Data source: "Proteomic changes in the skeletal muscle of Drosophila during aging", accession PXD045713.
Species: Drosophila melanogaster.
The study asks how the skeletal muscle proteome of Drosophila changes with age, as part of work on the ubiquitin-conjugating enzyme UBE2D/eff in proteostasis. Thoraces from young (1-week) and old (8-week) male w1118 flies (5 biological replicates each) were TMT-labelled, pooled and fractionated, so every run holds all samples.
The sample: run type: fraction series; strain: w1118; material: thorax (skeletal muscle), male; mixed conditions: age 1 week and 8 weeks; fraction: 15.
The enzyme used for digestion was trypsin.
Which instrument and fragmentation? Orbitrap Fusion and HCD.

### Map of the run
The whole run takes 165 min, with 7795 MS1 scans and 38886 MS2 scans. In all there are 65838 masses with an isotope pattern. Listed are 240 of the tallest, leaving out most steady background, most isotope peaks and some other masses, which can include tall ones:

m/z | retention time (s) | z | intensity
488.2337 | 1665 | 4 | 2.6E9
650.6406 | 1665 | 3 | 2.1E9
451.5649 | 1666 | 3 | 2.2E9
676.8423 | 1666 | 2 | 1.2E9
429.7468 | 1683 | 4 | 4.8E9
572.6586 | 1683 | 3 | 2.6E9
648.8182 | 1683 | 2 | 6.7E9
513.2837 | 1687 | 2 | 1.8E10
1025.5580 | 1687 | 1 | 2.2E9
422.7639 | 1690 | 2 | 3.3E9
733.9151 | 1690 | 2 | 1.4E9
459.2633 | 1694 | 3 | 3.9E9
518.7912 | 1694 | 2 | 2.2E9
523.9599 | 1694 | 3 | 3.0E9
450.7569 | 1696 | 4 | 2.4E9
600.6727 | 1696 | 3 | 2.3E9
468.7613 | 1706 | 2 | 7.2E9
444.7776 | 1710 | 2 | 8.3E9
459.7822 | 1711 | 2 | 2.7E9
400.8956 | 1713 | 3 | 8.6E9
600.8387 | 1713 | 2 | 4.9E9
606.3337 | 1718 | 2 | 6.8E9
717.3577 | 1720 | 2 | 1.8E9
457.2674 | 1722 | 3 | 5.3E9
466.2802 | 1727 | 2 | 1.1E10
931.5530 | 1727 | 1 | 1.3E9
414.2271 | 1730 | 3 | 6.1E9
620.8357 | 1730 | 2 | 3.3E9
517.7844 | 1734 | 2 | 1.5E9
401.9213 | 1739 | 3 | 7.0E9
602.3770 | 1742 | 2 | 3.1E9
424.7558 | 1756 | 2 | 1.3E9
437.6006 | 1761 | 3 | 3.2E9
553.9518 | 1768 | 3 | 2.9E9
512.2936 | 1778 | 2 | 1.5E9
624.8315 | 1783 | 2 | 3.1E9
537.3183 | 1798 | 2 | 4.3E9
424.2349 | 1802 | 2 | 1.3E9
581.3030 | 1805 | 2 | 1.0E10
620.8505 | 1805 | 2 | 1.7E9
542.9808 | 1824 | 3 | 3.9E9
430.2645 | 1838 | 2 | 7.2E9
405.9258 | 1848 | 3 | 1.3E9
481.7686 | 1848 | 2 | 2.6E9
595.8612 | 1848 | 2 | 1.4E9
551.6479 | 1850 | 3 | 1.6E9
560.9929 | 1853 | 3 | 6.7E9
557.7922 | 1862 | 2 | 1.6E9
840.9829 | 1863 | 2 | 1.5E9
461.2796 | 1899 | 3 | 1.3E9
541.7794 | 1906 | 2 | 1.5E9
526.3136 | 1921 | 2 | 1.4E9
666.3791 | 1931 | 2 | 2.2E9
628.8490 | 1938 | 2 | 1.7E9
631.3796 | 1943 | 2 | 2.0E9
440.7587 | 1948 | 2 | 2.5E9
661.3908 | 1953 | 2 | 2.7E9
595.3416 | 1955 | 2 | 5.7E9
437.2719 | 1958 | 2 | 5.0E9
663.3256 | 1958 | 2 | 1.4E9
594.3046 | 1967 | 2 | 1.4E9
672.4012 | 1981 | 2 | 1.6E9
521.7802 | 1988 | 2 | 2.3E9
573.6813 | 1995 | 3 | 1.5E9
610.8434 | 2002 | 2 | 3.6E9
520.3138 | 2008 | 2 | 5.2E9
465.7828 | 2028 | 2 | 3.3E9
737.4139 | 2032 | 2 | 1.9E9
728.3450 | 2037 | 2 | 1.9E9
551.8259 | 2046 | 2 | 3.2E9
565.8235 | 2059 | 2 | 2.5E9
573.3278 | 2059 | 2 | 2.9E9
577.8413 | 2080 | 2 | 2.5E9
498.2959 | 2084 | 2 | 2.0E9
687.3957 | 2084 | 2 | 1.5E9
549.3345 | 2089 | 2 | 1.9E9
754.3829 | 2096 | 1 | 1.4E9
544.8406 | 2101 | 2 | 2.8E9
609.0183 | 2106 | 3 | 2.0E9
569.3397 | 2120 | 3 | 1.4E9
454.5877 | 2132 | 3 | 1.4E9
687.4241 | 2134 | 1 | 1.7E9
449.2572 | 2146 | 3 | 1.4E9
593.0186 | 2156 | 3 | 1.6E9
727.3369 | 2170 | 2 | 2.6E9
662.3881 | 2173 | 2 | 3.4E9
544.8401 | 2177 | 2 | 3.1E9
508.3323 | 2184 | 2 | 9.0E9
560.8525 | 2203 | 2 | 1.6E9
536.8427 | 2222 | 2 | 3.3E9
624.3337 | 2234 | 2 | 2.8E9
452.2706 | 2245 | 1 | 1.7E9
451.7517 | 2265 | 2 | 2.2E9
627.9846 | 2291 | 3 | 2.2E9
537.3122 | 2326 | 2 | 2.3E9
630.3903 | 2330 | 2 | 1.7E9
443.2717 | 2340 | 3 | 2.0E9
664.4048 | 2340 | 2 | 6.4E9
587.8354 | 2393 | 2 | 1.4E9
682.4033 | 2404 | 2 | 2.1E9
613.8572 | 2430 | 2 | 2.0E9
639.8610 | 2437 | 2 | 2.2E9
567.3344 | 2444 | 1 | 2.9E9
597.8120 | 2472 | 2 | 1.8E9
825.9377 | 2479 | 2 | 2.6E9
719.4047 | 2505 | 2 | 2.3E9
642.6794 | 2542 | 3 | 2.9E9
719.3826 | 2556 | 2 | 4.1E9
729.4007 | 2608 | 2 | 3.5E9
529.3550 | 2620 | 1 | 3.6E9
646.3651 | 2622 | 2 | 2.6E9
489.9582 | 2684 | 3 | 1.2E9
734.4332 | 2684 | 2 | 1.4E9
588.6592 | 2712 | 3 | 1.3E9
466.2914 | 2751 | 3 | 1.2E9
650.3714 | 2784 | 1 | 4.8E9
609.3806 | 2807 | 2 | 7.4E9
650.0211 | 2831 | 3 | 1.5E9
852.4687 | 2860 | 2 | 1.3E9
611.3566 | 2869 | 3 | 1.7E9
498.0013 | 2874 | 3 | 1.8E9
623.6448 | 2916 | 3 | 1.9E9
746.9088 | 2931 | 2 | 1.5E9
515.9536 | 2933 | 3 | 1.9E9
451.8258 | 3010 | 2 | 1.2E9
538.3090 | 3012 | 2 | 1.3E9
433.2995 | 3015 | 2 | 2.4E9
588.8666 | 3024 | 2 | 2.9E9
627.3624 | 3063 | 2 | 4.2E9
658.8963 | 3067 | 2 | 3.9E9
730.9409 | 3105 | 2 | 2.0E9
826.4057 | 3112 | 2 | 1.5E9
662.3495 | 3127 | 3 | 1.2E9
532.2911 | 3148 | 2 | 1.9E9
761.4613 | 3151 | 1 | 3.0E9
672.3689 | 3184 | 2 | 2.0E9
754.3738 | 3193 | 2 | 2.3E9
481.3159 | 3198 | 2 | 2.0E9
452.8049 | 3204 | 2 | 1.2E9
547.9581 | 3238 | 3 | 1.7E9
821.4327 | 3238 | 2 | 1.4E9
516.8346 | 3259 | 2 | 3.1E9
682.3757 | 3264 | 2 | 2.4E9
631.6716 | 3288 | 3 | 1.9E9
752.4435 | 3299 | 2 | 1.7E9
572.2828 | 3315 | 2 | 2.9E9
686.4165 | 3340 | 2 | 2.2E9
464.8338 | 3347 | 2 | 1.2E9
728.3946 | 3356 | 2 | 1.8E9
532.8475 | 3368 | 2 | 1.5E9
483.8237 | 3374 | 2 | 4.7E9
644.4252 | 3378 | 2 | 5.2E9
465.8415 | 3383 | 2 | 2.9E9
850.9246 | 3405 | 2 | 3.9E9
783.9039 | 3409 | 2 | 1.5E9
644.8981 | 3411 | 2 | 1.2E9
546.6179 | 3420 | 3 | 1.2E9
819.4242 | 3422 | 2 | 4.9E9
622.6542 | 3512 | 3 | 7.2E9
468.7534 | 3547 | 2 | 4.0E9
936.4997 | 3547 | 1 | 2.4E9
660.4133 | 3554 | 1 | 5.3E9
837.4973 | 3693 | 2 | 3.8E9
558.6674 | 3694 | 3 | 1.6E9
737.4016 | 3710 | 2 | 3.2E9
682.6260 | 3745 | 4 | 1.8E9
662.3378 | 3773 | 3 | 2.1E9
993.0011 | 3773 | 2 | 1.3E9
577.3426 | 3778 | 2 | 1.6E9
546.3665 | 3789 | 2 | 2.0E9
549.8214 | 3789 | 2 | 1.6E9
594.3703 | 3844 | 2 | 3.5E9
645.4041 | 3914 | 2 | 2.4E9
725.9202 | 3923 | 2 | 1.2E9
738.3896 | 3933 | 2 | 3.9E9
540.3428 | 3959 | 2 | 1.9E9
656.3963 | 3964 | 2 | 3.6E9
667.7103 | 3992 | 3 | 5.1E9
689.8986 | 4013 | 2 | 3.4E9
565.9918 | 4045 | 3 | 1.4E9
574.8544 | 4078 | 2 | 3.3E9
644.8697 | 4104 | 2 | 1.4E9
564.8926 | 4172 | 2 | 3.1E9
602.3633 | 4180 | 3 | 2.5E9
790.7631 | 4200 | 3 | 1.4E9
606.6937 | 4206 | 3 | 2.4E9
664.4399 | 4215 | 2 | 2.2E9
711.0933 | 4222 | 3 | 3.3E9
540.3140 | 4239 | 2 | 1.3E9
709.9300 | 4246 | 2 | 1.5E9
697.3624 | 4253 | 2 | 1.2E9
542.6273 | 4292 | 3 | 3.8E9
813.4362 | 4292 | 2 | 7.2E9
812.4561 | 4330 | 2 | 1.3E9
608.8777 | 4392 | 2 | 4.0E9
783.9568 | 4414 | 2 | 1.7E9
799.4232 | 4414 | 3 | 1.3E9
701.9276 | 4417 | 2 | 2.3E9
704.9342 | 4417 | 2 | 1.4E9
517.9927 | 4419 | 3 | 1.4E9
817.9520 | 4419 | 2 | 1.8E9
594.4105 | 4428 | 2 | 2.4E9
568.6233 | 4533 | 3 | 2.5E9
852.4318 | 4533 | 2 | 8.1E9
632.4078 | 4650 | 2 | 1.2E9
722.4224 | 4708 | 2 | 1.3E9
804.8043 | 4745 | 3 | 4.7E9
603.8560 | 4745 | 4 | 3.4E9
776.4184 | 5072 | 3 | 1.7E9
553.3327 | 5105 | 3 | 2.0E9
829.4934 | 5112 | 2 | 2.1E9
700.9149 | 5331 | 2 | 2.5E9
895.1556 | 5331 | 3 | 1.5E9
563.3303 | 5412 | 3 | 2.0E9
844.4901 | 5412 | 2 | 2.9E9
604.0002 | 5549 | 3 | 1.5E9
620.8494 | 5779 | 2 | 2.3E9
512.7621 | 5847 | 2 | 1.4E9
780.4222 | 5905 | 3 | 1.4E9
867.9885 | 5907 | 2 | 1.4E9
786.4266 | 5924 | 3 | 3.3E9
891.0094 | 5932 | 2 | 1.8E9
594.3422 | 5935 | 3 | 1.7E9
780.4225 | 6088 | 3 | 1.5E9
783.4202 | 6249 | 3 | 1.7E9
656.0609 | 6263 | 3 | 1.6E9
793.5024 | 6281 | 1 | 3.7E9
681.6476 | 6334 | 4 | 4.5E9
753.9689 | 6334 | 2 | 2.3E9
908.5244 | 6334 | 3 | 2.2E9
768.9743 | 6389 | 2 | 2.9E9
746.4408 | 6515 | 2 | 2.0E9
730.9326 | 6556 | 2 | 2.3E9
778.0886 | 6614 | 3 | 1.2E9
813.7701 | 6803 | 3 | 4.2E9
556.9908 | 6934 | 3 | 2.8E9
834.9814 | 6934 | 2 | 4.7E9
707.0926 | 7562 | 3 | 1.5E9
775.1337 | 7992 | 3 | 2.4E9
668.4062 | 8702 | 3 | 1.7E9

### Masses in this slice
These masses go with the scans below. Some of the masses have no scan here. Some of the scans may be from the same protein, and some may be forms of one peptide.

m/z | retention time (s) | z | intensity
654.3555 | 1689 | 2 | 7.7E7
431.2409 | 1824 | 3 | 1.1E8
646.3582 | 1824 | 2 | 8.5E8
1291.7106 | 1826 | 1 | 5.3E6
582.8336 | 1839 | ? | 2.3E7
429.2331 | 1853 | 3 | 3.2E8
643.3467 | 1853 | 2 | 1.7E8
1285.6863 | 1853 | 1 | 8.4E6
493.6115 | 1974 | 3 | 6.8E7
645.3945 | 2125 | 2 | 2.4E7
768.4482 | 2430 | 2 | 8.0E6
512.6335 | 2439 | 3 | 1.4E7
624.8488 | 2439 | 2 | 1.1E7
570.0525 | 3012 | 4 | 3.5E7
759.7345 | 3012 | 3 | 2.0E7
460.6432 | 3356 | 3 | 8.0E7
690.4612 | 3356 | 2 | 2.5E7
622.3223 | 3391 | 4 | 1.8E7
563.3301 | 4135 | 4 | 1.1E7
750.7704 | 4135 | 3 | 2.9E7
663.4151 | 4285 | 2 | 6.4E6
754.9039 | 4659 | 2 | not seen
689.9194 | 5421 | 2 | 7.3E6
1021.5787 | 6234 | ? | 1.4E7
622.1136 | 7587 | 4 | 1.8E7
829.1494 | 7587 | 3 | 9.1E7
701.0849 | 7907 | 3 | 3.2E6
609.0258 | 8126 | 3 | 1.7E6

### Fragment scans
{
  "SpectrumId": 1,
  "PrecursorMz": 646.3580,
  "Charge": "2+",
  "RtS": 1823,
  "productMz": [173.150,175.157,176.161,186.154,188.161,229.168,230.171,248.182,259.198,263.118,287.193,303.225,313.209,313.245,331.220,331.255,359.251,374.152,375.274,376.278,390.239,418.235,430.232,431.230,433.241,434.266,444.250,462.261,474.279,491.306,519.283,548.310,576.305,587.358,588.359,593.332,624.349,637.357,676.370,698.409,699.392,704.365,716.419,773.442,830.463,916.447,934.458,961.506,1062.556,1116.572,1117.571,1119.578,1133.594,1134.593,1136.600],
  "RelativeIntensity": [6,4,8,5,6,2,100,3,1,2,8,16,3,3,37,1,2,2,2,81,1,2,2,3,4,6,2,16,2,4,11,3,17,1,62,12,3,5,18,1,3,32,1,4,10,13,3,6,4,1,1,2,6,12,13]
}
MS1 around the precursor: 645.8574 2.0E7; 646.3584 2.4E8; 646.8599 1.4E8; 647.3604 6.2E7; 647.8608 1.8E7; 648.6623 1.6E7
Ranking: {"(tmt)-TMGGQPDK(tmt)": 0.99}
Matched peaks: 230.171 -> tag ion, 303.225 -> a1, 331.220 -> b1, 359.251 -> y1-NH3, 374.152 -> internal MGGQ, 376.278 -> y1, 434.266 -> a2, 444.250 -> b2-H2O, 462.261 -> b2, 474.279 -> y2-NH3, 491.306 -> y2, 519.283 -> b3, 548.310 -> a4, 576.305 -> b4, 588.359 -> y3, 637.357 -> precursor-H2O²⁺, 676.370 -> a5, 698.409 -> y4-H2O, 699.392 -> y4-NH3, 704.365 -> b5, 716.419 -> y4, 773.442 -> y5, 830.463 -> y6, 916.447 -> b7, 961.506 -> y7

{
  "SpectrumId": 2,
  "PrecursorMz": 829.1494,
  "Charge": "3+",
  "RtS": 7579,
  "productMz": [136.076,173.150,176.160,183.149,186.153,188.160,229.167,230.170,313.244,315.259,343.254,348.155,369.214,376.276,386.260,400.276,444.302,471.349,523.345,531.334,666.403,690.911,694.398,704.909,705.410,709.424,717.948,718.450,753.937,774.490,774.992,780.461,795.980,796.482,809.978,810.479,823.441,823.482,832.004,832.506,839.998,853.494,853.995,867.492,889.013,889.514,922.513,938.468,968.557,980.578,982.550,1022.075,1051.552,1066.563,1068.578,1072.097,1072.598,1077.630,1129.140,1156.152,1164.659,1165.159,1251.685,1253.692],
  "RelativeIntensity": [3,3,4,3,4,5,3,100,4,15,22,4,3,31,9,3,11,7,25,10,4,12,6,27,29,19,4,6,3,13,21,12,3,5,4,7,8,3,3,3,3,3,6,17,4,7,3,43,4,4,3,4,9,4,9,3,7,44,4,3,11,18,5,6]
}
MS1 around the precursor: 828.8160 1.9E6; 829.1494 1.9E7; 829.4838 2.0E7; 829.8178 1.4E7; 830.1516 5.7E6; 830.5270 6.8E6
Ranking: {"(tmt)-LTSYEDLK(tmt)PLSAWFK(tmt)": 0.99}
Matched peaks: 136.076 -> imm(Y), 230.170 -> tag ion, 315.259 -> a1, 343.254 -> b1, 369.214 -> internal PLSA, 376.276 -> y1, 444.302 -> b2, 471.349 -> internal LK(tmt), 523.345 -> y2, 531.334 -> b3, 666.403 -> a4, 694.398 -> b4, 704.909 -> b8²⁺, 705.410 -> b8²⁺+i, 709.424 -> y3, 717.948 -> y8²⁺, 718.450 -> y8²⁺+i, 774.490 -> y9²⁺, 774.992 -> y9²⁺+i, 780.461 -> y4, 809.978 -> b10²⁺, 810.479 -> b10²⁺+i, 823.441 -> b5, 823.482 -> precursor-NH3³⁺, 832.004 -> y10²⁺, 832.506 -> y10²⁺+i, 853.494 -> b11²⁺, 853.995 -> b11²⁺+i, 867.492 -> y5, 889.013 -> b12²⁺, 889.514 -> b12²⁺+i, 938.468 -> b6, 980.578 -> y6, 1051.552 -> b7, 1072.097 -> y14²⁺, 1077.630 -> y7

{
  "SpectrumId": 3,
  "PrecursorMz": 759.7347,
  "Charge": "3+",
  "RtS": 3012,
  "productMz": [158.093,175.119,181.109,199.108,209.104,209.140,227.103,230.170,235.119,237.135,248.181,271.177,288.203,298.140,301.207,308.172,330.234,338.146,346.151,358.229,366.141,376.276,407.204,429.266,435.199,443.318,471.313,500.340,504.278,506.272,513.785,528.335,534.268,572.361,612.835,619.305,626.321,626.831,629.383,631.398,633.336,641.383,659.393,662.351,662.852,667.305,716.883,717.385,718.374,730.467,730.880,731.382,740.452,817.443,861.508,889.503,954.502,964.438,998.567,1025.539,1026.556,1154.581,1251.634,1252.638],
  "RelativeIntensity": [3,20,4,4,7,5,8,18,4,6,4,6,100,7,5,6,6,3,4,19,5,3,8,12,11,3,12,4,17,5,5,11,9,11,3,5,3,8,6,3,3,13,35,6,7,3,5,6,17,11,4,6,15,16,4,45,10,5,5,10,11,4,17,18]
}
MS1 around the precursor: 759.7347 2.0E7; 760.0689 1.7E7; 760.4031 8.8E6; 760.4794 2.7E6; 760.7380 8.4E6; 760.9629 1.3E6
Ranking: {"(tmt)-QITSVMHPEAHVVDTDIR": 0.99}
Matched peaks: 158.093 -> y1-NH3, 175.119 -> y1, 181.109 -> internal AH-CO, 199.108 -> internal PE-CO, 209.104 -> internal AH, 209.140 -> internal HV-CO, 227.103 -> internal PE, 230.170 -> tag ion, 235.119 -> internal HP, 237.135 -> internal HV, 271.177 -> y2-NH3, 288.203 -> y2, 298.140 -> internal PEA, 308.172 -> internal AHV, 330.234 -> a1, 338.146 -> internal EAH, 358.229 -> b1, 435.199 -> internal HPEA, 443.318 -> a2, 471.313 -> b2, 504.278 -> y4, 513.785 -> b7²⁺, 534.268 -> internal PEAHV, 572.361 -> b3, 619.305 -> y5, 626.321 -> y11²⁺, 626.831 -> b9²⁺, 631.398 -> a4, 633.336 -> internal PEAHVV, 641.383 -> b4-H2O, 659.393 -> b4, 662.351 -> b10²⁺, 662.852 -> b10²⁺+i, 718.374 -> y6, 730.880 -> b11²⁺, 731.382 -> b11²⁺+i, 740.452 -> b5-H2O, 817.443 -> y7, 861.508 -> a6, 889.503 -> b6, 954.502 -> y8, 998.567 -> a7, 1025.539 -> y9, 1026.556 -> b7, 1154.581 -> y10, 1251.634 -> y11, 1252.638 -> y11+i

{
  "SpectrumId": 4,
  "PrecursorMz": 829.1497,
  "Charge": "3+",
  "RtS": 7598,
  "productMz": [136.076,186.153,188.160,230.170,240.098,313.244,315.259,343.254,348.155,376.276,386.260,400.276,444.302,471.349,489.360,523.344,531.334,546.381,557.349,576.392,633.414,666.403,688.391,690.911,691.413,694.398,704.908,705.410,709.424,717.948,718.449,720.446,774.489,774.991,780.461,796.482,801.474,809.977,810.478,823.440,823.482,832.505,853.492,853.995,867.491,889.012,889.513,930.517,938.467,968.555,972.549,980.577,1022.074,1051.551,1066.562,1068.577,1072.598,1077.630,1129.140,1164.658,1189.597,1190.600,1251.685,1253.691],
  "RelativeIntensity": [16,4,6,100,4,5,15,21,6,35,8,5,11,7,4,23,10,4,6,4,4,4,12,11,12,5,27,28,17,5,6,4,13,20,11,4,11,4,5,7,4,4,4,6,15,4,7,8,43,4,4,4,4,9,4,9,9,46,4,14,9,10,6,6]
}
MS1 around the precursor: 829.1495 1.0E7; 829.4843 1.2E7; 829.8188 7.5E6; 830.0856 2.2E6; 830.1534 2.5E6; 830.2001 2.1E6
The same precursor as scan 2 and at about the same time. The peaks in common include scan 2's y2, y3, y4, y5, y6, y7, y8²⁺ and y9²⁺.
Ranking: {"(tmt)-LTSYEDLK(tmt)PLSAWFK(tmt)": 0.99}
Matched peaks: 136.076 -> imm(Y), 230.170 -> tag ion, 315.259 -> a1, 343.254 -> b1, 376.276 -> y1, 444.302 -> b2, 471.349 -> internal LK(tmt), 523.344 -> y2, 531.334 -> b3, 666.403 -> a4, 691.413 -> y3-H2O, 694.398 -> b4, 704.908 -> b8²⁺, 705.410 -> b8²⁺+i, 709.424 -> y3, 717.948 -> y8²⁺, 718.449 -> y8²⁺+i, 774.489 -> y9²⁺, 774.991 -> y9²⁺+i, 780.461 -> y4, 809.977 -> b10²⁺, 810.478 -> b10²⁺+i, 823.440 -> b5, 853.492 -> b11²⁺, 853.995 -> b11²⁺+i, 867.491 -> y5, 889.012 -> b12²⁺, 889.513 -> b12²⁺+i, 938.467 -> b6, 980.577 -> y6, 1051.551 -> b7, 1077.630 -> y7

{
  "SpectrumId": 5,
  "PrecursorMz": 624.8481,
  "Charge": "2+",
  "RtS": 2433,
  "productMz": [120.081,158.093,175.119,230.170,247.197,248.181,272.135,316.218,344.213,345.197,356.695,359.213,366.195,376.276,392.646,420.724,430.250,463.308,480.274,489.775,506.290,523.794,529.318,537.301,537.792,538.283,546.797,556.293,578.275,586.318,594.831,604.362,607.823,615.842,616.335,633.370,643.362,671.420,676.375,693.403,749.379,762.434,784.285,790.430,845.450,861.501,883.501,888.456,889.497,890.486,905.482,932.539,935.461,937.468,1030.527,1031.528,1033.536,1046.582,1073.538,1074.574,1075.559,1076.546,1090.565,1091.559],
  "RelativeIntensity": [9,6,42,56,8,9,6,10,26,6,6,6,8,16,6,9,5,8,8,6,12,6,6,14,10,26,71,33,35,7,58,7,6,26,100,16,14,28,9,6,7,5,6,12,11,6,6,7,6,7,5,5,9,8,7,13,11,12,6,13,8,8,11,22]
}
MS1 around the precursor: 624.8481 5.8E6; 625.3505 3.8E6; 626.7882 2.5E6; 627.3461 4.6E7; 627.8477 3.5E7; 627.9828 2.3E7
Ranking: {"(tmt)-EAVNFVGQR": 0.99}
Matched peaks: 120.081 -> imm(F), 158.093 -> y1-NH3, 175.119 -> y1, 230.170 -> tag ion, 359.213 -> b1, 430.250 -> b2, 529.318 -> b3, 615.842 -> precursor-H2O²⁺, 616.335 -> precursor-NH3²⁺, 643.362 -> b4, 762.434 -> a5, 790.430 -> b5, 861.501 -> a6, 889.497 -> b6, 890.486 -> y8, 1046.582 -> a8, 1074.574 -> b8

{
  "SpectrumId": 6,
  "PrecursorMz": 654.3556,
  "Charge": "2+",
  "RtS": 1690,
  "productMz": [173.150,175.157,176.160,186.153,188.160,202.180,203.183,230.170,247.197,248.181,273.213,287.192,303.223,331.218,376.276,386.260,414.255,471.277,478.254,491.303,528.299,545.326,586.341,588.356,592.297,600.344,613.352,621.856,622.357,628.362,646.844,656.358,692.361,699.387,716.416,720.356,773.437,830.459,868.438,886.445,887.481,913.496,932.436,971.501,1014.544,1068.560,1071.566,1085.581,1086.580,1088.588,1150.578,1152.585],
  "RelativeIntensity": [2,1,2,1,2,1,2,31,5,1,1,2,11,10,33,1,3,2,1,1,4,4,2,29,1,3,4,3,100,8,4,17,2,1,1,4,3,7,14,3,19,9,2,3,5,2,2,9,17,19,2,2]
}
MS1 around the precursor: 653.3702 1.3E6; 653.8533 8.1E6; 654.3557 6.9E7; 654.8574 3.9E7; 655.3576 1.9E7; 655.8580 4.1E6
Relative to scan 1, this peptide measures about 16.00 Da heavier. Shared peaks include that scan's b1, y1, y2, y3, y4, y5 and y6. Shifted by that mass: scan 1's b2 to 478.254, b4 to 592.297, b5 to 720.356, b7 to 932.436.
Ranking: {"(tmt)-TM(ox)GGQPDK(tmt)": 0.99}
Matched peaks: 230.170 -> tag ion, 303.223 -> a1, 331.218 -> b1, 376.276 -> y1, 414.255 -> b2-CH4SO, 471.277 -> b3-CH4SO, 478.254 -> b2, 491.303 -> y2, 528.299 -> b4-CH4SO, 588.356 -> y3, 592.297 -> b4, 622.357 -> precursor-CH4SO²⁺, 656.358 -> b5-CH4SO, 692.361 -> a5, 699.387 -> y4-NH3, 716.416 -> y4, 720.356 -> b5, 773.437 -> y5, 830.459 -> y6, 868.438 -> b7-CH4SO, 913.496 -> y7-CH4SO, 932.436 -> b7

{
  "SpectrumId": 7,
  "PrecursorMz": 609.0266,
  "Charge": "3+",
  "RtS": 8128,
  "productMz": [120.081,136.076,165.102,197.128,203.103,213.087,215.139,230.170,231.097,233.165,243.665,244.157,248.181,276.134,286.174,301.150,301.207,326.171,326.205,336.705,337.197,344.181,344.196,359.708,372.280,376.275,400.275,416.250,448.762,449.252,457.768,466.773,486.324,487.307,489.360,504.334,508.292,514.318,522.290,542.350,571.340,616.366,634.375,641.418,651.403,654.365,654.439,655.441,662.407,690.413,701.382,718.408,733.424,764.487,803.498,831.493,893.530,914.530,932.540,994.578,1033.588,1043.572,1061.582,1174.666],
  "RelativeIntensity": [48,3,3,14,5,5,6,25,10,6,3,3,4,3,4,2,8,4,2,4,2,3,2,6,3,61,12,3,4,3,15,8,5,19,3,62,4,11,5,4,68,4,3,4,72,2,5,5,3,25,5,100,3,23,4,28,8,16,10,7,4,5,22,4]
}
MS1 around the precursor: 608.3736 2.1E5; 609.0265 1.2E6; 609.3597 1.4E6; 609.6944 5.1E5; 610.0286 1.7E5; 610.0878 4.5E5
Ranking: {"(tmt)-AVNGFLTELFQK(tmt)": 0.99}
Matched peaks: 120.081 -> imm(F), 197.128 -> internal LT-H2O, 203.103 -> internal TE-CO, 213.087 -> internal TE-H2O, 215.139 -> internal LT, 230.170 -> tag ion, 231.097 -> internal TE, 244.157 -> y2-NH3²⁺, 276.134 -> internal FQ, 301.207 -> b1, 326.171 -> internal LTE-H2O, 326.205 -> y3²⁺, 344.181 -> internal LTE, 372.280 -> a2, 376.275 -> y1, 400.275 -> b2, 486.324 -> a3, 487.307 -> y2-NH3, 504.334 -> y2, 514.318 -> b3, 571.340 -> b4, 634.375 -> y3-NH3, 651.403 -> y3, 690.413 -> a5, 701.382 -> b5-NH3, 718.408 -> b5, 764.487 -> y4, 803.498 -> a6, 831.493 -> b6, 893.530 -> y5, 914.530 -> b7-H2O, 932.540 -> b7, 994.578 -> y6, 1033.588 -> a8, 1043.572 -> b8-H2O, 1061.582 -> b8, 1174.666 -> b9

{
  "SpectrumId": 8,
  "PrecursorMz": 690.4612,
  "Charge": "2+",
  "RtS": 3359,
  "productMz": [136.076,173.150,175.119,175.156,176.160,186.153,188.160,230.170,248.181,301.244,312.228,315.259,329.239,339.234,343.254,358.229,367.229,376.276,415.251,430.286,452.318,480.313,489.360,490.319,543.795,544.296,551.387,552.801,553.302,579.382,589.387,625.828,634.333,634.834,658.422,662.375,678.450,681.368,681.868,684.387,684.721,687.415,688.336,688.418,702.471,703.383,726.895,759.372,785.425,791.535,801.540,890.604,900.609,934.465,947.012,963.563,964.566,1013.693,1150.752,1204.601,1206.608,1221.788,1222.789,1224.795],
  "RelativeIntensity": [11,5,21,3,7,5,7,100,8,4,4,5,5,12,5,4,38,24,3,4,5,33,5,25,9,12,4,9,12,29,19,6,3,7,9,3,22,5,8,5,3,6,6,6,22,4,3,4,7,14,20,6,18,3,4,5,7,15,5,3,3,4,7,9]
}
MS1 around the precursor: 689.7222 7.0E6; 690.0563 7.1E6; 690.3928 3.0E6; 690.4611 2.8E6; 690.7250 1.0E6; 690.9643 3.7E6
Ranking: {"(tmt)-HLVVLVNK(tmt)": 0.99}
Matched peaks: 230.170 -> tag ion, 312.228 -> internal LVV, 339.234 -> a1, 367.229 -> b1, 376.276 -> y1, 452.318 -> a2, 480.313 -> b2, 490.319 -> y2, 551.387 -> a3, 579.382 -> b3, 589.387 -> y3, 678.450 -> b4, 702.471 -> y4, 791.535 -> b5, 801.540 -> y5, 890.604 -> b6, 900.609 -> y6, 1013.693 -> y7

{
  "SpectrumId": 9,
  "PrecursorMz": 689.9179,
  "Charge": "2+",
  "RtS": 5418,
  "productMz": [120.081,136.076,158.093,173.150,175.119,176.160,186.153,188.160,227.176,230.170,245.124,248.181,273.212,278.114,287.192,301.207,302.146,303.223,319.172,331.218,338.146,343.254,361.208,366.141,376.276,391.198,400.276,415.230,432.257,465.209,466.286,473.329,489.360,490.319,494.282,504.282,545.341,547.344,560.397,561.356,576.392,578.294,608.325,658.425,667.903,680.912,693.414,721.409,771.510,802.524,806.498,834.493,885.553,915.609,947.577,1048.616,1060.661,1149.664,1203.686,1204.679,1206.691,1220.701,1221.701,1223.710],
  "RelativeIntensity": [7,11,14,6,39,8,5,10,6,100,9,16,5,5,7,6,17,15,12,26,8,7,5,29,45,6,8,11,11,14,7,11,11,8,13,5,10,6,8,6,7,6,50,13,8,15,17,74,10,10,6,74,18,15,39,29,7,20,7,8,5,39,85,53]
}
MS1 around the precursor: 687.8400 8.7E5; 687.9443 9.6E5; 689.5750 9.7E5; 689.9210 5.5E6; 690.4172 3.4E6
Ranking: {"(tmt)-TYNLLLLGSR": 0.99}
Matched peaks: 136.076 -> imm(Y), 158.093 -> y1-NH3, 175.119 -> y1, 227.176 -> internal LL, 230.170 -> tag ion, 245.124 -> y2-NH3, 278.114 -> internal YN, 302.146 -> y3-NH3, 303.223 -> a1, 319.172 -> y3, 331.218 -> b1, 391.198 -> internal YNL, 415.230 -> y4-NH3, 432.257 -> y4, 466.286 -> a2, 494.282 -> b2, 504.282 -> internal YNLL, 545.341 -> y5, 608.325 -> b3, 658.425 -> y6, 680.912 -> precursor-H2O²⁺, 693.414 -> a4, 721.409 -> b4, 771.510 -> y7, 806.498 -> a5, 834.493 -> b5, 885.553 -> y8, 947.577 -> b6, 1048.616 -> y9, 1060.661 -> b7

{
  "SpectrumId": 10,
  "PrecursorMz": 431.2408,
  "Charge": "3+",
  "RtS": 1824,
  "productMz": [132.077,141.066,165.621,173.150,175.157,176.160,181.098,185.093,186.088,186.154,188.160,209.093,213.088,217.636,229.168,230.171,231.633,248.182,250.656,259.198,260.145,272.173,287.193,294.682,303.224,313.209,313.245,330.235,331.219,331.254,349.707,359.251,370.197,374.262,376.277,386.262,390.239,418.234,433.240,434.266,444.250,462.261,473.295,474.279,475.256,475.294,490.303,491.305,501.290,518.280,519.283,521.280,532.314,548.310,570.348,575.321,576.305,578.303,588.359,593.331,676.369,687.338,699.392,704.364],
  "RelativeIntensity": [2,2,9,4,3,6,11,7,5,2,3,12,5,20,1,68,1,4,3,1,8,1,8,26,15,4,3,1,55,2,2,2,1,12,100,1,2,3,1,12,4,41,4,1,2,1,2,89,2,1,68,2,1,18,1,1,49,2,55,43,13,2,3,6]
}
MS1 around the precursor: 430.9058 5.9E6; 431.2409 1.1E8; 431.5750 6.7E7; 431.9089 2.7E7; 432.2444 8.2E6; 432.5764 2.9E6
The same neutral mass as scan 1, at another charge and at about the same time. Shared peaks include scan 1's b1, b2, b3, b4, b5, y1, y2 and y3.
Ranking: {"(tmt)-TMGGQPDK(tmt)": 0.99}
Matched peaks: 185.093 -> internal PD-CO, 186.088 -> internal GQ, 213.088 -> internal PD, 230.171 -> tag ion, 294.682 -> y3²⁺, 303.224 -> a1, 331.219 -> b1, 349.707 -> y4-H2O²⁺, 359.251 -> y1-NH3, 376.277 -> y1, 434.266 -> a2, 444.250 -> b2-H2O, 462.261 -> b2, 473.295 -> y2-H2O, 474.279 -> y2-NH3, 491.305 -> y2, 519.283 -> b3, 548.310 -> a4, 570.348 -> y3-H2O, 576.305 -> b4, 588.359 -> y3, 676.369 -> a5, 687.338 -> b5-NH3, 699.392 -> y4-NH3, 704.364 -> b5

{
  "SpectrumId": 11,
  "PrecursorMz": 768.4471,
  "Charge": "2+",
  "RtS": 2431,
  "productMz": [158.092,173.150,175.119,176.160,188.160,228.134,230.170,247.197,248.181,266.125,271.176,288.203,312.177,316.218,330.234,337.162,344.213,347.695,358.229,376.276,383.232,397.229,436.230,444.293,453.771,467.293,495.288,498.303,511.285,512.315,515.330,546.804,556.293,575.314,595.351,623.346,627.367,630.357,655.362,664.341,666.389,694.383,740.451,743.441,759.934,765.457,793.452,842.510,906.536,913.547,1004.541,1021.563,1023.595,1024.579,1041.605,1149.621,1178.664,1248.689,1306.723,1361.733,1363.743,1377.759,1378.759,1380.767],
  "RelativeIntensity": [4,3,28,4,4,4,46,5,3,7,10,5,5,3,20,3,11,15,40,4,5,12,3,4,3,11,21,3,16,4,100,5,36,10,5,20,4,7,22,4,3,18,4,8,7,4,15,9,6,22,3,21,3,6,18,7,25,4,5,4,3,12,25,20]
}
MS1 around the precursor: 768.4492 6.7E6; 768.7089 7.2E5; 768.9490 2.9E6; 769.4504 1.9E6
Ranking: {"(tmt)-QHQAVLDAGVLR": 0.99}
Matched peaks: 158.092 -> y1-NH3, 175.119 -> y1, 228.134 -> internal AGV, 230.170 -> tag ion, 266.125 -> internal HQ, 271.176 -> y2-NH3, 288.203 -> y2, 330.234 -> a1, 337.162 -> internal HQA, 358.229 -> b1, 436.230 -> internal HQAV, 444.293 -> y4, 453.771 -> b6²⁺, 467.293 -> a2, 495.288 -> b2, 498.303 -> y5-NH3, 511.285 -> b7²⁺, 515.330 -> y5, 546.804 -> b8²⁺, 575.314 -> b9²⁺, 595.351 -> a3, 623.346 -> b3, 630.357 -> y6, 666.389 -> a4, 694.383 -> b4, 743.441 -> y7, 759.934 -> precursor-NH3²⁺, 765.457 -> a5, 793.452 -> b5, 842.510 -> y8, 906.536 -> b6, 913.547 -> y9, 1004.541 -> b7-NH3, 1021.563 -> b7, 1023.595 -> y10-H2O, 1024.579 -> y10-NH3, 1041.605 -> y10, 1149.621 -> b9, 1178.664 -> y11, 1248.689 -> b10

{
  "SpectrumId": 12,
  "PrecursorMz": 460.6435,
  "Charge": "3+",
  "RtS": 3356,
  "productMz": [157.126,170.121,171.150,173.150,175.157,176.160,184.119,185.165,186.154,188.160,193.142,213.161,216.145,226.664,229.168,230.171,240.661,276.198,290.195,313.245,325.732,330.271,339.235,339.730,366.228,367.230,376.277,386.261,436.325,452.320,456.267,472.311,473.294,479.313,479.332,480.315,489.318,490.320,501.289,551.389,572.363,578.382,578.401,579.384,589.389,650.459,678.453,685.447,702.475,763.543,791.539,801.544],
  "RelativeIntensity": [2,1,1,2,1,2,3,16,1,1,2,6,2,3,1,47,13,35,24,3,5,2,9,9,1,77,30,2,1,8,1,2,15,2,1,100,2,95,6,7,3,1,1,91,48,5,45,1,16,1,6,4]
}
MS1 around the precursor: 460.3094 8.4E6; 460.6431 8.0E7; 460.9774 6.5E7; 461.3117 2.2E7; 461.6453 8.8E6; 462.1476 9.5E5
The same neutral mass as scan 8, in a different charge state and at about the same time. Shared peaks include that scan's b3, b4, b5, y1, y2, y3, y4 and y5.
Ranking: {"(tmt)-HLVVLVNK(tmt)": 0.99}
Matched peaks: 184.119 -> b1²⁺, 185.165 -> internal LV-CO, 213.161 -> internal LV, 230.171 -> tag ion, 240.661 -> b2²⁺, 290.195 -> b3²⁺, 339.235 -> a1, 339.730 -> b4²⁺, 367.230 -> b1, 376.277 -> y1, 452.320 -> a2, 472.311 -> y2-H2O, 473.294 -> y2-NH3, 480.315 -> b2, 490.320 -> y2, 551.389 -> a3, 572.363 -> y3-NH3, 579.384 -> b3, 589.389 -> y3, 650.459 -> a4, 678.453 -> b4, 685.447 -> y4-NH3, 702.475 -> y4, 763.543 -> a5, 791.539 -> b5, 801.544 -> y5

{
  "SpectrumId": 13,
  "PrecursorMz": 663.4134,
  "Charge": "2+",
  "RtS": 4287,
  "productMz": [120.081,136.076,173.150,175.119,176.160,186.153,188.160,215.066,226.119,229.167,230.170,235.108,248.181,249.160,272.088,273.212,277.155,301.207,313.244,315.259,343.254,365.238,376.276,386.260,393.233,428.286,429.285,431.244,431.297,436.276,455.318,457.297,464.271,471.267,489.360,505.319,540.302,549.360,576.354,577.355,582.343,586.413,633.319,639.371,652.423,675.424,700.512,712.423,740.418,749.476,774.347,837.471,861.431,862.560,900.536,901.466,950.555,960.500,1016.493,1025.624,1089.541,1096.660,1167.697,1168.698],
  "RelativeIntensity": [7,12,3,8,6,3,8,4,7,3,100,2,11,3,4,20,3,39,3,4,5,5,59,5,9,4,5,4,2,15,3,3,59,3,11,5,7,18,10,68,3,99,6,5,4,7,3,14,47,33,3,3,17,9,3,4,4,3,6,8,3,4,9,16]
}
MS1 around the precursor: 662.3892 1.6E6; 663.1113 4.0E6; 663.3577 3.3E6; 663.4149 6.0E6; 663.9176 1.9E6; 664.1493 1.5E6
Ranking: {"(tmt)-AYLYPIK(tmt)": 0.50, "(tmt)-AYLYPLK(tmt)": 0.50}
Matched peaks (best match): 136.076 -> imm(Y), 230.170 -> tag ion, 249.160 -> internal YL-CO, 273.212 -> a1, 277.155 -> internal YL, 301.207 -> b1, 376.276 -> y1, 436.276 -> a2, 464.271 -> b2, 489.360 -> y2, 549.360 -> a3, 577.355 -> b3, 586.413 -> y3, 712.423 -> a4, 740.418 -> b4, 749.476 -> y4, 837.471 -> b5, 862.560 -> y5, 950.555 -> b6, 1025.624 -> y6

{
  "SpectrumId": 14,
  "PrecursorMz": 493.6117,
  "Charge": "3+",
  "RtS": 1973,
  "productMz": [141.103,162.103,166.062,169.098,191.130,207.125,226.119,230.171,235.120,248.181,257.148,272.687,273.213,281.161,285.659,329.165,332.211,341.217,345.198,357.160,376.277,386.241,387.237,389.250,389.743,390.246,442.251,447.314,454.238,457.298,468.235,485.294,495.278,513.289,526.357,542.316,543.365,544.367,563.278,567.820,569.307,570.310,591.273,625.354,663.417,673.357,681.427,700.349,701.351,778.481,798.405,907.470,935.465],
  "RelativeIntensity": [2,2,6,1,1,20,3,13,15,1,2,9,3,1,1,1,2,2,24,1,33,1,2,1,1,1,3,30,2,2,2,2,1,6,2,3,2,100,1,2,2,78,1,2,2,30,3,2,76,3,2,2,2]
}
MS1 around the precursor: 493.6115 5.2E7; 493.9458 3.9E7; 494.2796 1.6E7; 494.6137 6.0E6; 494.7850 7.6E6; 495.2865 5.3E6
Ranking: {"(tmt)-DPAGMPHPAK(tmt)": 0.99}
Matched peaks: 141.103 -> internal PA-CO, 169.098 -> internal PA, 207.125 -> internal PH-CO, 226.119 -> internal PAG, 230.171 -> tag ion, 235.120 -> internal PH, 272.687 -> y3²⁺, 341.217 -> y4²⁺, 345.198 -> b1, 357.160 -> internal PAGM, 376.277 -> y1, 389.743 -> y5²⁺, 390.246 -> y5²⁺+i, 442.251 -> b2, 447.314 -> y2, 468.235 -> b7²⁺, 485.294 -> a3, 495.278 -> b3-H2O, 513.289 -> b3, 526.357 -> y3-H2O, 542.316 -> a4, 544.367 -> y3, 567.820 -> y9²⁺, 570.310 -> b4, 591.273 -> internal PAGMPH, 663.417 -> y4-H2O, 673.357 -> a5, 681.427 -> y4, 701.351 -> b5, 778.481 -> y5, 798.405 -> b6, 907.470 -> a7, 935.465 -> b7

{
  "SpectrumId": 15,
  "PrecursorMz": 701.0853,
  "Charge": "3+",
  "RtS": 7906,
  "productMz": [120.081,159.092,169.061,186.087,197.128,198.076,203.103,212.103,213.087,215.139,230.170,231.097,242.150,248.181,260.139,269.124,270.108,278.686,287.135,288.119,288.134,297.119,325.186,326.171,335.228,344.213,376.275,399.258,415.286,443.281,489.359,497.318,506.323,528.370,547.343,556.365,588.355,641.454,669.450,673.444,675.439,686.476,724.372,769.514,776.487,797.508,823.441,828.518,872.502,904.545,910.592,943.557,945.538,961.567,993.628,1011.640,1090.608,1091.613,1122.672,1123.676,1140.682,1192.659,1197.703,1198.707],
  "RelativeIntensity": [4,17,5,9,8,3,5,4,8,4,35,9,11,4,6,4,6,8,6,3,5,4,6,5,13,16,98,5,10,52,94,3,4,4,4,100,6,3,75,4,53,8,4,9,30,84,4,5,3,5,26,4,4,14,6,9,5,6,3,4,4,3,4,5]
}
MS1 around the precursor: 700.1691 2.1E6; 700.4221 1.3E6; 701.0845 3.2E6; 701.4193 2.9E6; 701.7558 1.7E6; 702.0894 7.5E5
Ranking: {"(tmt)-NVLLQLTEGQTWLK(tmt)": 0.99}
Matched peaks: 159.092 -> imm(W), 186.087 -> internal GQ, 197.128 -> internal LT-H2O, 203.103 -> internal TE-CO, 213.087 -> internal TE-H2O, 215.139 -> internal LT, 230.170 -> tag ion, 231.097 -> internal TE, 242.150 -> internal LQ, 260.139 -> internal TW-CO, 269.124 -> internal GQT-H2O, 270.108 -> internal TEG-H2O, 287.135 -> internal GQT, 288.119 -> internal TEG, 288.134 -> internal TW, 344.213 -> b1, 376.275 -> y1, 415.286 -> a2, 443.281 -> b2, 489.359 -> y2, 528.370 -> a3, 556.365 -> b3, 641.454 -> a4, 669.450 -> b4, 675.439 -> y3, 769.514 -> a5, 776.487 -> y4, 797.508 -> b5, 904.545 -> y5, 910.592 -> b6, 943.557 -> y6-H2O, 961.567 -> y6, 993.628 -> b7-H2O, 1011.640 -> b7, 1090.608 -> y7, 1122.672 -> b8-H2O, 1123.676 -> b8-H2O+i, 1140.682 -> b8, 1197.703 -> b9, 1198.707 -> b9+i

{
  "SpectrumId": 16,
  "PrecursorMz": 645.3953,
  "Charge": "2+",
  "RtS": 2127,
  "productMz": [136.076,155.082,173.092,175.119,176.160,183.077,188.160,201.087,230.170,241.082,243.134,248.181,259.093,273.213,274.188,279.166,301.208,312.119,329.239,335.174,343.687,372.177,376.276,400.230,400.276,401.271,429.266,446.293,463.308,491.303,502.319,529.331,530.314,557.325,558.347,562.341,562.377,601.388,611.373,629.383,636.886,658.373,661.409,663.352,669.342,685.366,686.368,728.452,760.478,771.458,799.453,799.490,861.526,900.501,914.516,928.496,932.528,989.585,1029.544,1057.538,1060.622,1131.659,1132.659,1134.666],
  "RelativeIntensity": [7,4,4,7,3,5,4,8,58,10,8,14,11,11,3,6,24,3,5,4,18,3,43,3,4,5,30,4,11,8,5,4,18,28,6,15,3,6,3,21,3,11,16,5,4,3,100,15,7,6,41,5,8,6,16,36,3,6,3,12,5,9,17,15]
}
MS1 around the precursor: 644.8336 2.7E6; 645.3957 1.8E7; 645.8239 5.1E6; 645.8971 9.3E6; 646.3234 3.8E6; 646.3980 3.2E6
Ranking: {"(tmt)-AQTVVADK(tmt)": 0.99}
Matched peaks: 230.170 -> tag ion, 273.213 -> a1, 301.208 -> b1, 376.276 -> y1, 401.271 -> a2, 429.266 -> b2, 491.303 -> y2, 502.319 -> a3, 530.314 -> b3, 562.341 -> y3, 601.388 -> a4, 611.373 -> b4-H2O, 629.383 -> b4, 636.886 -> precursor-NH3²⁺, 661.409 -> y4, 728.452 -> b5, 760.478 -> y5, 799.490 -> b6, 861.526 -> y6, 914.516 -> b7, 989.585 -> y7

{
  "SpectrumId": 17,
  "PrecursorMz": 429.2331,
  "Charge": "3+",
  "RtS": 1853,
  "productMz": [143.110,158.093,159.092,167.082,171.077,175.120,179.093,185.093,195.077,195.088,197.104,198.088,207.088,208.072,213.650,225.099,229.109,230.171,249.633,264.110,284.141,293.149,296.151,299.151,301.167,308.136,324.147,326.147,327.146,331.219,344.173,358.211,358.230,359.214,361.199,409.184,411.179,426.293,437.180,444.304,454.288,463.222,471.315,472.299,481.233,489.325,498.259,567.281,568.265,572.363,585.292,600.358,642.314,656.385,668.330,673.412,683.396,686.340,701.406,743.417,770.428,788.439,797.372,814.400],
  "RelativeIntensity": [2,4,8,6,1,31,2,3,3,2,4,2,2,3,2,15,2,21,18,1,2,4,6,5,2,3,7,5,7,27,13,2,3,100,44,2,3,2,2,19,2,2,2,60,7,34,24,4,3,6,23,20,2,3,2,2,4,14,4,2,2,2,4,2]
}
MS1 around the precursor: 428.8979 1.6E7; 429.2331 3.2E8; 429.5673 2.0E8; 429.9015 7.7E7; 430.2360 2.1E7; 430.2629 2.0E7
Ranking: {"(tmt)-ELQTSHWR": 0.99}
Matched peaks: 158.093 -> y1-NH3, 159.092 -> imm(W), 175.120 -> y1, 197.104 -> internal SH-CO, 207.088 -> internal SH-H2O, 225.099 -> internal SH, 230.171 -> tag ion, 249.633 -> y3²⁺, 284.141 -> y4-H2O²⁺, 293.149 -> y4²⁺, 296.151 -> internal HW-CO, 308.136 -> internal TSH-H2O, 324.147 -> internal HW, 326.147 -> internal TSH, 331.219 -> a1, 344.173 -> y2-NH3, 359.214 -> b1, 361.199 -> y2, 411.179 -> internal SHW, 444.304 -> a2, 454.288 -> b2-H2O, 472.299 -> b2, 481.233 -> y3-NH3, 498.259 -> y3, 567.281 -> y4-H2O, 568.265 -> y4-NH3, 572.363 -> a3, 585.292 -> y4, 600.358 -> b3, 668.330 -> y5-H2O, 673.412 -> a4, 683.396 -> b4-H2O, 686.340 -> y5, 701.406 -> b4, 770.428 -> b5-H2O, 788.439 -> b5, 797.372 -> y6-NH3, 814.400 -> y6

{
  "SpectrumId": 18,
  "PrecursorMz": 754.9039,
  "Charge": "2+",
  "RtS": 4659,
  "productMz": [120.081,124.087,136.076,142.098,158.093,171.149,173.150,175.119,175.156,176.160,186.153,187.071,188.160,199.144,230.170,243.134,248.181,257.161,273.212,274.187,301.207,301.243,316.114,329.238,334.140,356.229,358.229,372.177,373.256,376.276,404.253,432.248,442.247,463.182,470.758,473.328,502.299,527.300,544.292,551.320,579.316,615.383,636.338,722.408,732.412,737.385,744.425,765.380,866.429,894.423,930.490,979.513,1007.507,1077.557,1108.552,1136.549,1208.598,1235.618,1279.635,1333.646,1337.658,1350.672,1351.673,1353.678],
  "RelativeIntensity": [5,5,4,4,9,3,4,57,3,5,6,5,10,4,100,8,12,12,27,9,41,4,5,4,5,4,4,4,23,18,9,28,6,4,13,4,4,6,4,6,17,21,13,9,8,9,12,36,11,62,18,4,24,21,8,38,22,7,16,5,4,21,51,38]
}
Ranking: {"(tmt)-AMFGEELEVVR": 0.99}
Matched peaks: 120.081 -> imm(F), 158.093 -> y1-NH3, 171.149 -> internal VV-CO, 175.119 -> y1, 187.071 -> internal GE, 199.144 -> internal VV, 230.170 -> tag ion, 243.134 -> internal EL, 257.161 -> y2-NH3, 273.212 -> a1, 274.187 -> y2, 301.207 -> b1, 316.114 -> internal GEE, 334.140 -> internal FGE, 356.229 -> y3-NH3, 372.177 -> internal EEL, 373.256 -> y3, 404.253 -> a2, 432.248 -> b2, 463.182 -> internal FGEE, 502.299 -> y4, 551.320 -> a3, 579.316 -> b3, 615.383 -> y5, 636.338 -> b4, 737.385 -> a5, 744.425 -> y6, 765.380 -> b5, 866.429 -> a6, 894.423 -> b6, 930.490 -> y8, 979.513 -> a7, 1007.507 -> b7, 1077.557 -> y9, 1108.552 -> a8, 1136.549 -> b8, 1208.598 -> y10, 1235.618 -> b9

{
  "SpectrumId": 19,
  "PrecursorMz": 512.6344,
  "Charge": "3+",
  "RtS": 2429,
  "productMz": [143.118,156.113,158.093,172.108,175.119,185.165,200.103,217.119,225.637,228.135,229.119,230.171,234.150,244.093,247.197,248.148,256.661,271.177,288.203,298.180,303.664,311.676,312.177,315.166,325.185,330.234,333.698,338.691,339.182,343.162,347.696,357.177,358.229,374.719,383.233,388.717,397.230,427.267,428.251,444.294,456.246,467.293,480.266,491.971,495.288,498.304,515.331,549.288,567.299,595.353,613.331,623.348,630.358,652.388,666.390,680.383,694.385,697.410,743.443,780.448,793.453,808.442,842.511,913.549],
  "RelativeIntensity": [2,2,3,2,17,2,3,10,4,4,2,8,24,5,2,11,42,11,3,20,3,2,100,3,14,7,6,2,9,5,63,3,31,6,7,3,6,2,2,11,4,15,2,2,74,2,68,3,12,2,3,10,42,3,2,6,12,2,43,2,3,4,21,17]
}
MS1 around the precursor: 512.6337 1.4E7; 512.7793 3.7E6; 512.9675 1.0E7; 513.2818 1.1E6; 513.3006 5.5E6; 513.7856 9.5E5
Same neutral mass as scan 11, in a different charge state and at about the same time. Shared peaks include that scan's y1, y2, y4, y5, y6, y7, y8 and y9.
Ranking: {"(tmt)-QHQAVLDAGVLR": 0.99}
Matched peaks: 158.093 -> y1-NH3, 172.108 -> internal QA-CO, 175.119 -> y1, 200.103 -> internal QA, 228.135 -> internal AGV, 229.119 -> internal LD, 230.171 -> tag ion, 244.093 -> internal DAG, 248.148 -> b2²⁺, 271.177 -> y2-NH3, 288.203 -> y2, 303.664 -> b3-NH3²⁺, 312.177 -> b3²⁺, 330.234 -> a1, 338.691 -> b4-H2O²⁺, 339.182 -> b4-NH3²⁺, 343.162 -> internal DAGV, 347.696 -> b4²⁺, 357.177 -> internal LDAG, 358.229 -> b1, 388.717 -> b5-NH3²⁺, 397.230 -> b5²⁺, 427.267 -> y4-NH3, 444.294 -> y4, 467.293 -> a2, 495.288 -> b2, 498.304 -> y5-NH3, 515.331 -> y5, 595.353 -> a3, 613.331 -> y6-NH3, 623.348 -> b3, 630.358 -> y6, 666.390 -> a4, 694.385 -> b4, 743.443 -> y7, 793.453 -> b5, 842.511 -> y8, 913.549 -> y9

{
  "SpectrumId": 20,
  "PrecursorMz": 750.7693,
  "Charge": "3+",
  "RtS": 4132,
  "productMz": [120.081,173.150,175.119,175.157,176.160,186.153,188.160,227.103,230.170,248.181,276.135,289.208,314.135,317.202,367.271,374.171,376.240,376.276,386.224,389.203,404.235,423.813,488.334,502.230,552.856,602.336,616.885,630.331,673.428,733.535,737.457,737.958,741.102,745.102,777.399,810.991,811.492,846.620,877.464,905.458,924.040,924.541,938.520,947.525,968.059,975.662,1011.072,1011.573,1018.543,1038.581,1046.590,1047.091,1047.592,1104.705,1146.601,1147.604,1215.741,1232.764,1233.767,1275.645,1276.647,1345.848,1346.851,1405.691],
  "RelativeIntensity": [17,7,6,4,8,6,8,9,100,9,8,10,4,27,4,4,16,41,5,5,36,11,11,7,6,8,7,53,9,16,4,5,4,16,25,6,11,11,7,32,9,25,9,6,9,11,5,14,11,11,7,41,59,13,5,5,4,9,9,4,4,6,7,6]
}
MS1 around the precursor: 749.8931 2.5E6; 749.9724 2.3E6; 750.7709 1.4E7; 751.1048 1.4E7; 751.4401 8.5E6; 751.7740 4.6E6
Ranking: {"(tmt)-SSPEFQLQEELK(tmt)K(tmt)": 0.99}
Matched peaks: 120.081 -> imm(F), 227.103 -> internal PE, 230.170 -> tag ion, 276.135 -> internal FQ, 289.208 -> a1, 314.135 -> internal SPE, 317.202 -> b1, 367.271 -> y2²⁺, 374.171 -> internal PEF, 376.240 -> a2, 376.276 -> y1, 386.224 -> b2-H2O, 404.235 -> b2, 423.813 -> y3²⁺, 488.334 -> y4²⁺, 502.230 -> internal PEFQ, 552.856 -> y5²⁺, 602.336 -> a4, 616.885 -> y6²⁺, 630.331 -> b4, 673.428 -> y7²⁺, 733.535 -> y2, 737.457 -> y8²⁺, 737.958 -> y8²⁺+i, 745.102 -> precursor-NH3³⁺, 777.399 -> b5, 810.991 -> y9²⁺, 811.492 -> y9²⁺+i, 846.620 -> y3, 877.464 -> a6, 905.458 -> b6, 924.040 -> y11²⁺, 975.662 -> y4, 1018.543 -> b7, 1104.705 -> y5, 1146.601 -> b8, 1147.604 -> b8+i, 1215.741 -> y6-NH3, 1232.764 -> y6, 1233.767 -> y6+i, 1275.645 -> b9, 1276.647 -> b9+i, 1345.848 -> y7, 1346.851 -> y7+i

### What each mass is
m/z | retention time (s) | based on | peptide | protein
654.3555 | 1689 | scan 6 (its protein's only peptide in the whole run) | (tmt)-TM(ox)GGQPDK(tmt) | Sord1 (rests on one peptide)
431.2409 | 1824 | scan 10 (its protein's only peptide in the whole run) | (tmt)-TMGGQPDK(tmt) | Sord1 (rests on one peptide)
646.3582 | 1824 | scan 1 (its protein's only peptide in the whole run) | (tmt)-TMGGQPDK(tmt) | Sord1 (rests on one peptide)
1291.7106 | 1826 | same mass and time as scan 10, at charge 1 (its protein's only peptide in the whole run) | (tmt)-TMGGQPDK(tmt) | Sord1 (rests on one peptide)
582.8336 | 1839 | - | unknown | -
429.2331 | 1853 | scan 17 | (tmt)-ELQTSHWR | Glycogen debranching enzyme (C7LAB1)
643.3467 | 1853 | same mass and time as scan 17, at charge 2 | (tmt)-ELQTSHWR | Glycogen debranching enzyme (C7LAB1)
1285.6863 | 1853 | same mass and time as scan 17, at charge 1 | (tmt)-ELQTSHWR | Glycogen debranching enzyme (C7LAB1)
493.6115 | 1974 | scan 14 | (tmt)-DPAGMPHPAK(tmt) | Papss-RD
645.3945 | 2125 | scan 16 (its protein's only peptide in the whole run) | (tmt)-AQTVVADK(tmt) | CG8202 (rests on one peptide)
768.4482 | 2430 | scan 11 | (tmt)-QHQAVLDAGVLR | Papss-RD
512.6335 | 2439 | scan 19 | (tmt)-QHQAVLDAGVLR | Papss-RD
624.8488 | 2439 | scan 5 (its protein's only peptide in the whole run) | (tmt)-EAVNFVGQR | IP08052p (Q4V691) (rests on one peptide)
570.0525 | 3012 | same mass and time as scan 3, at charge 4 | (tmt)-QITSVMHPEAHVVDTDIR | Glycogen debranching enzyme (C7LAB1)
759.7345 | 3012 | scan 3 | (tmt)-QITSVMHPEAHVVDTDIR | Glycogen debranching enzyme (C7LAB1)
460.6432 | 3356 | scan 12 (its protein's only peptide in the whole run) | (tmt)-HLVVLVNK(tmt) | eRF3 (rests on one peptide)
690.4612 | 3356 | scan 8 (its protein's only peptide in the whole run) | (tmt)-HLVVLVNK(tmt) | eRF3 (rests on one peptide)
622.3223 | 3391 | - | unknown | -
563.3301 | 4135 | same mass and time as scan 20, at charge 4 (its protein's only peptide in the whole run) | (tmt)-SSPEFQLQEELK(tmt)K(tmt) | Srp68 (rests on one peptide)
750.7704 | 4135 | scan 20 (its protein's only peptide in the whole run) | (tmt)-SSPEFQLQEELK(tmt)K(tmt) | Srp68 (rests on one peptide)
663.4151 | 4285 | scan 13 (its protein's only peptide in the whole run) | (tmt)-AYLYPIK(tmt) (I or L uncertain) | GH23626p (Q9VY09) (rests on one peptide)
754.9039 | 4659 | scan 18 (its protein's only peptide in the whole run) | (tmt)-AMFGEELEVVR | fliI (rests on one peptide)
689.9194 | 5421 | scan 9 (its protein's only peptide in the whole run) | (tmt)-TYNLLLLGSR | fat-spondin (rests on one peptide)
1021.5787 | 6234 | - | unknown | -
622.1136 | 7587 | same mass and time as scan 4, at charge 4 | (tmt)-LTSYEDLK(tmt)PLSAWFK(tmt) | Glycogen debranching enzyme (C7LAB1)
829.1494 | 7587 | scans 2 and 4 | (tmt)-LTSYEDLK(tmt)PLSAWFK(tmt) | Glycogen debranching enzyme (C7LAB1)
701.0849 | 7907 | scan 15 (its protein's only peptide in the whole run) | (tmt)-NVLLQLTEGQTWLK(tmt) | alpha-Man-IIa (rests on one peptide)
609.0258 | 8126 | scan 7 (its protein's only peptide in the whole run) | (tmt)-AVNGFLTELFQK(tmt) | Iml1 (rests on one peptide)

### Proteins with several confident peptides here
- Scans 2, 3, 4 and 17: 3 peptides of Glycogen debranching enzyme (CG9485-RB, C7LAB1). These scans cover residues 175-192, 1091-1105 and 1591-1598 of its 1640 residues.
- Scans 11, 14 and 19: 2 peptides of RE15281p (Papss-RD, C9QP52). These scans cover residues 555-566 and 607-616 of its 712 residues.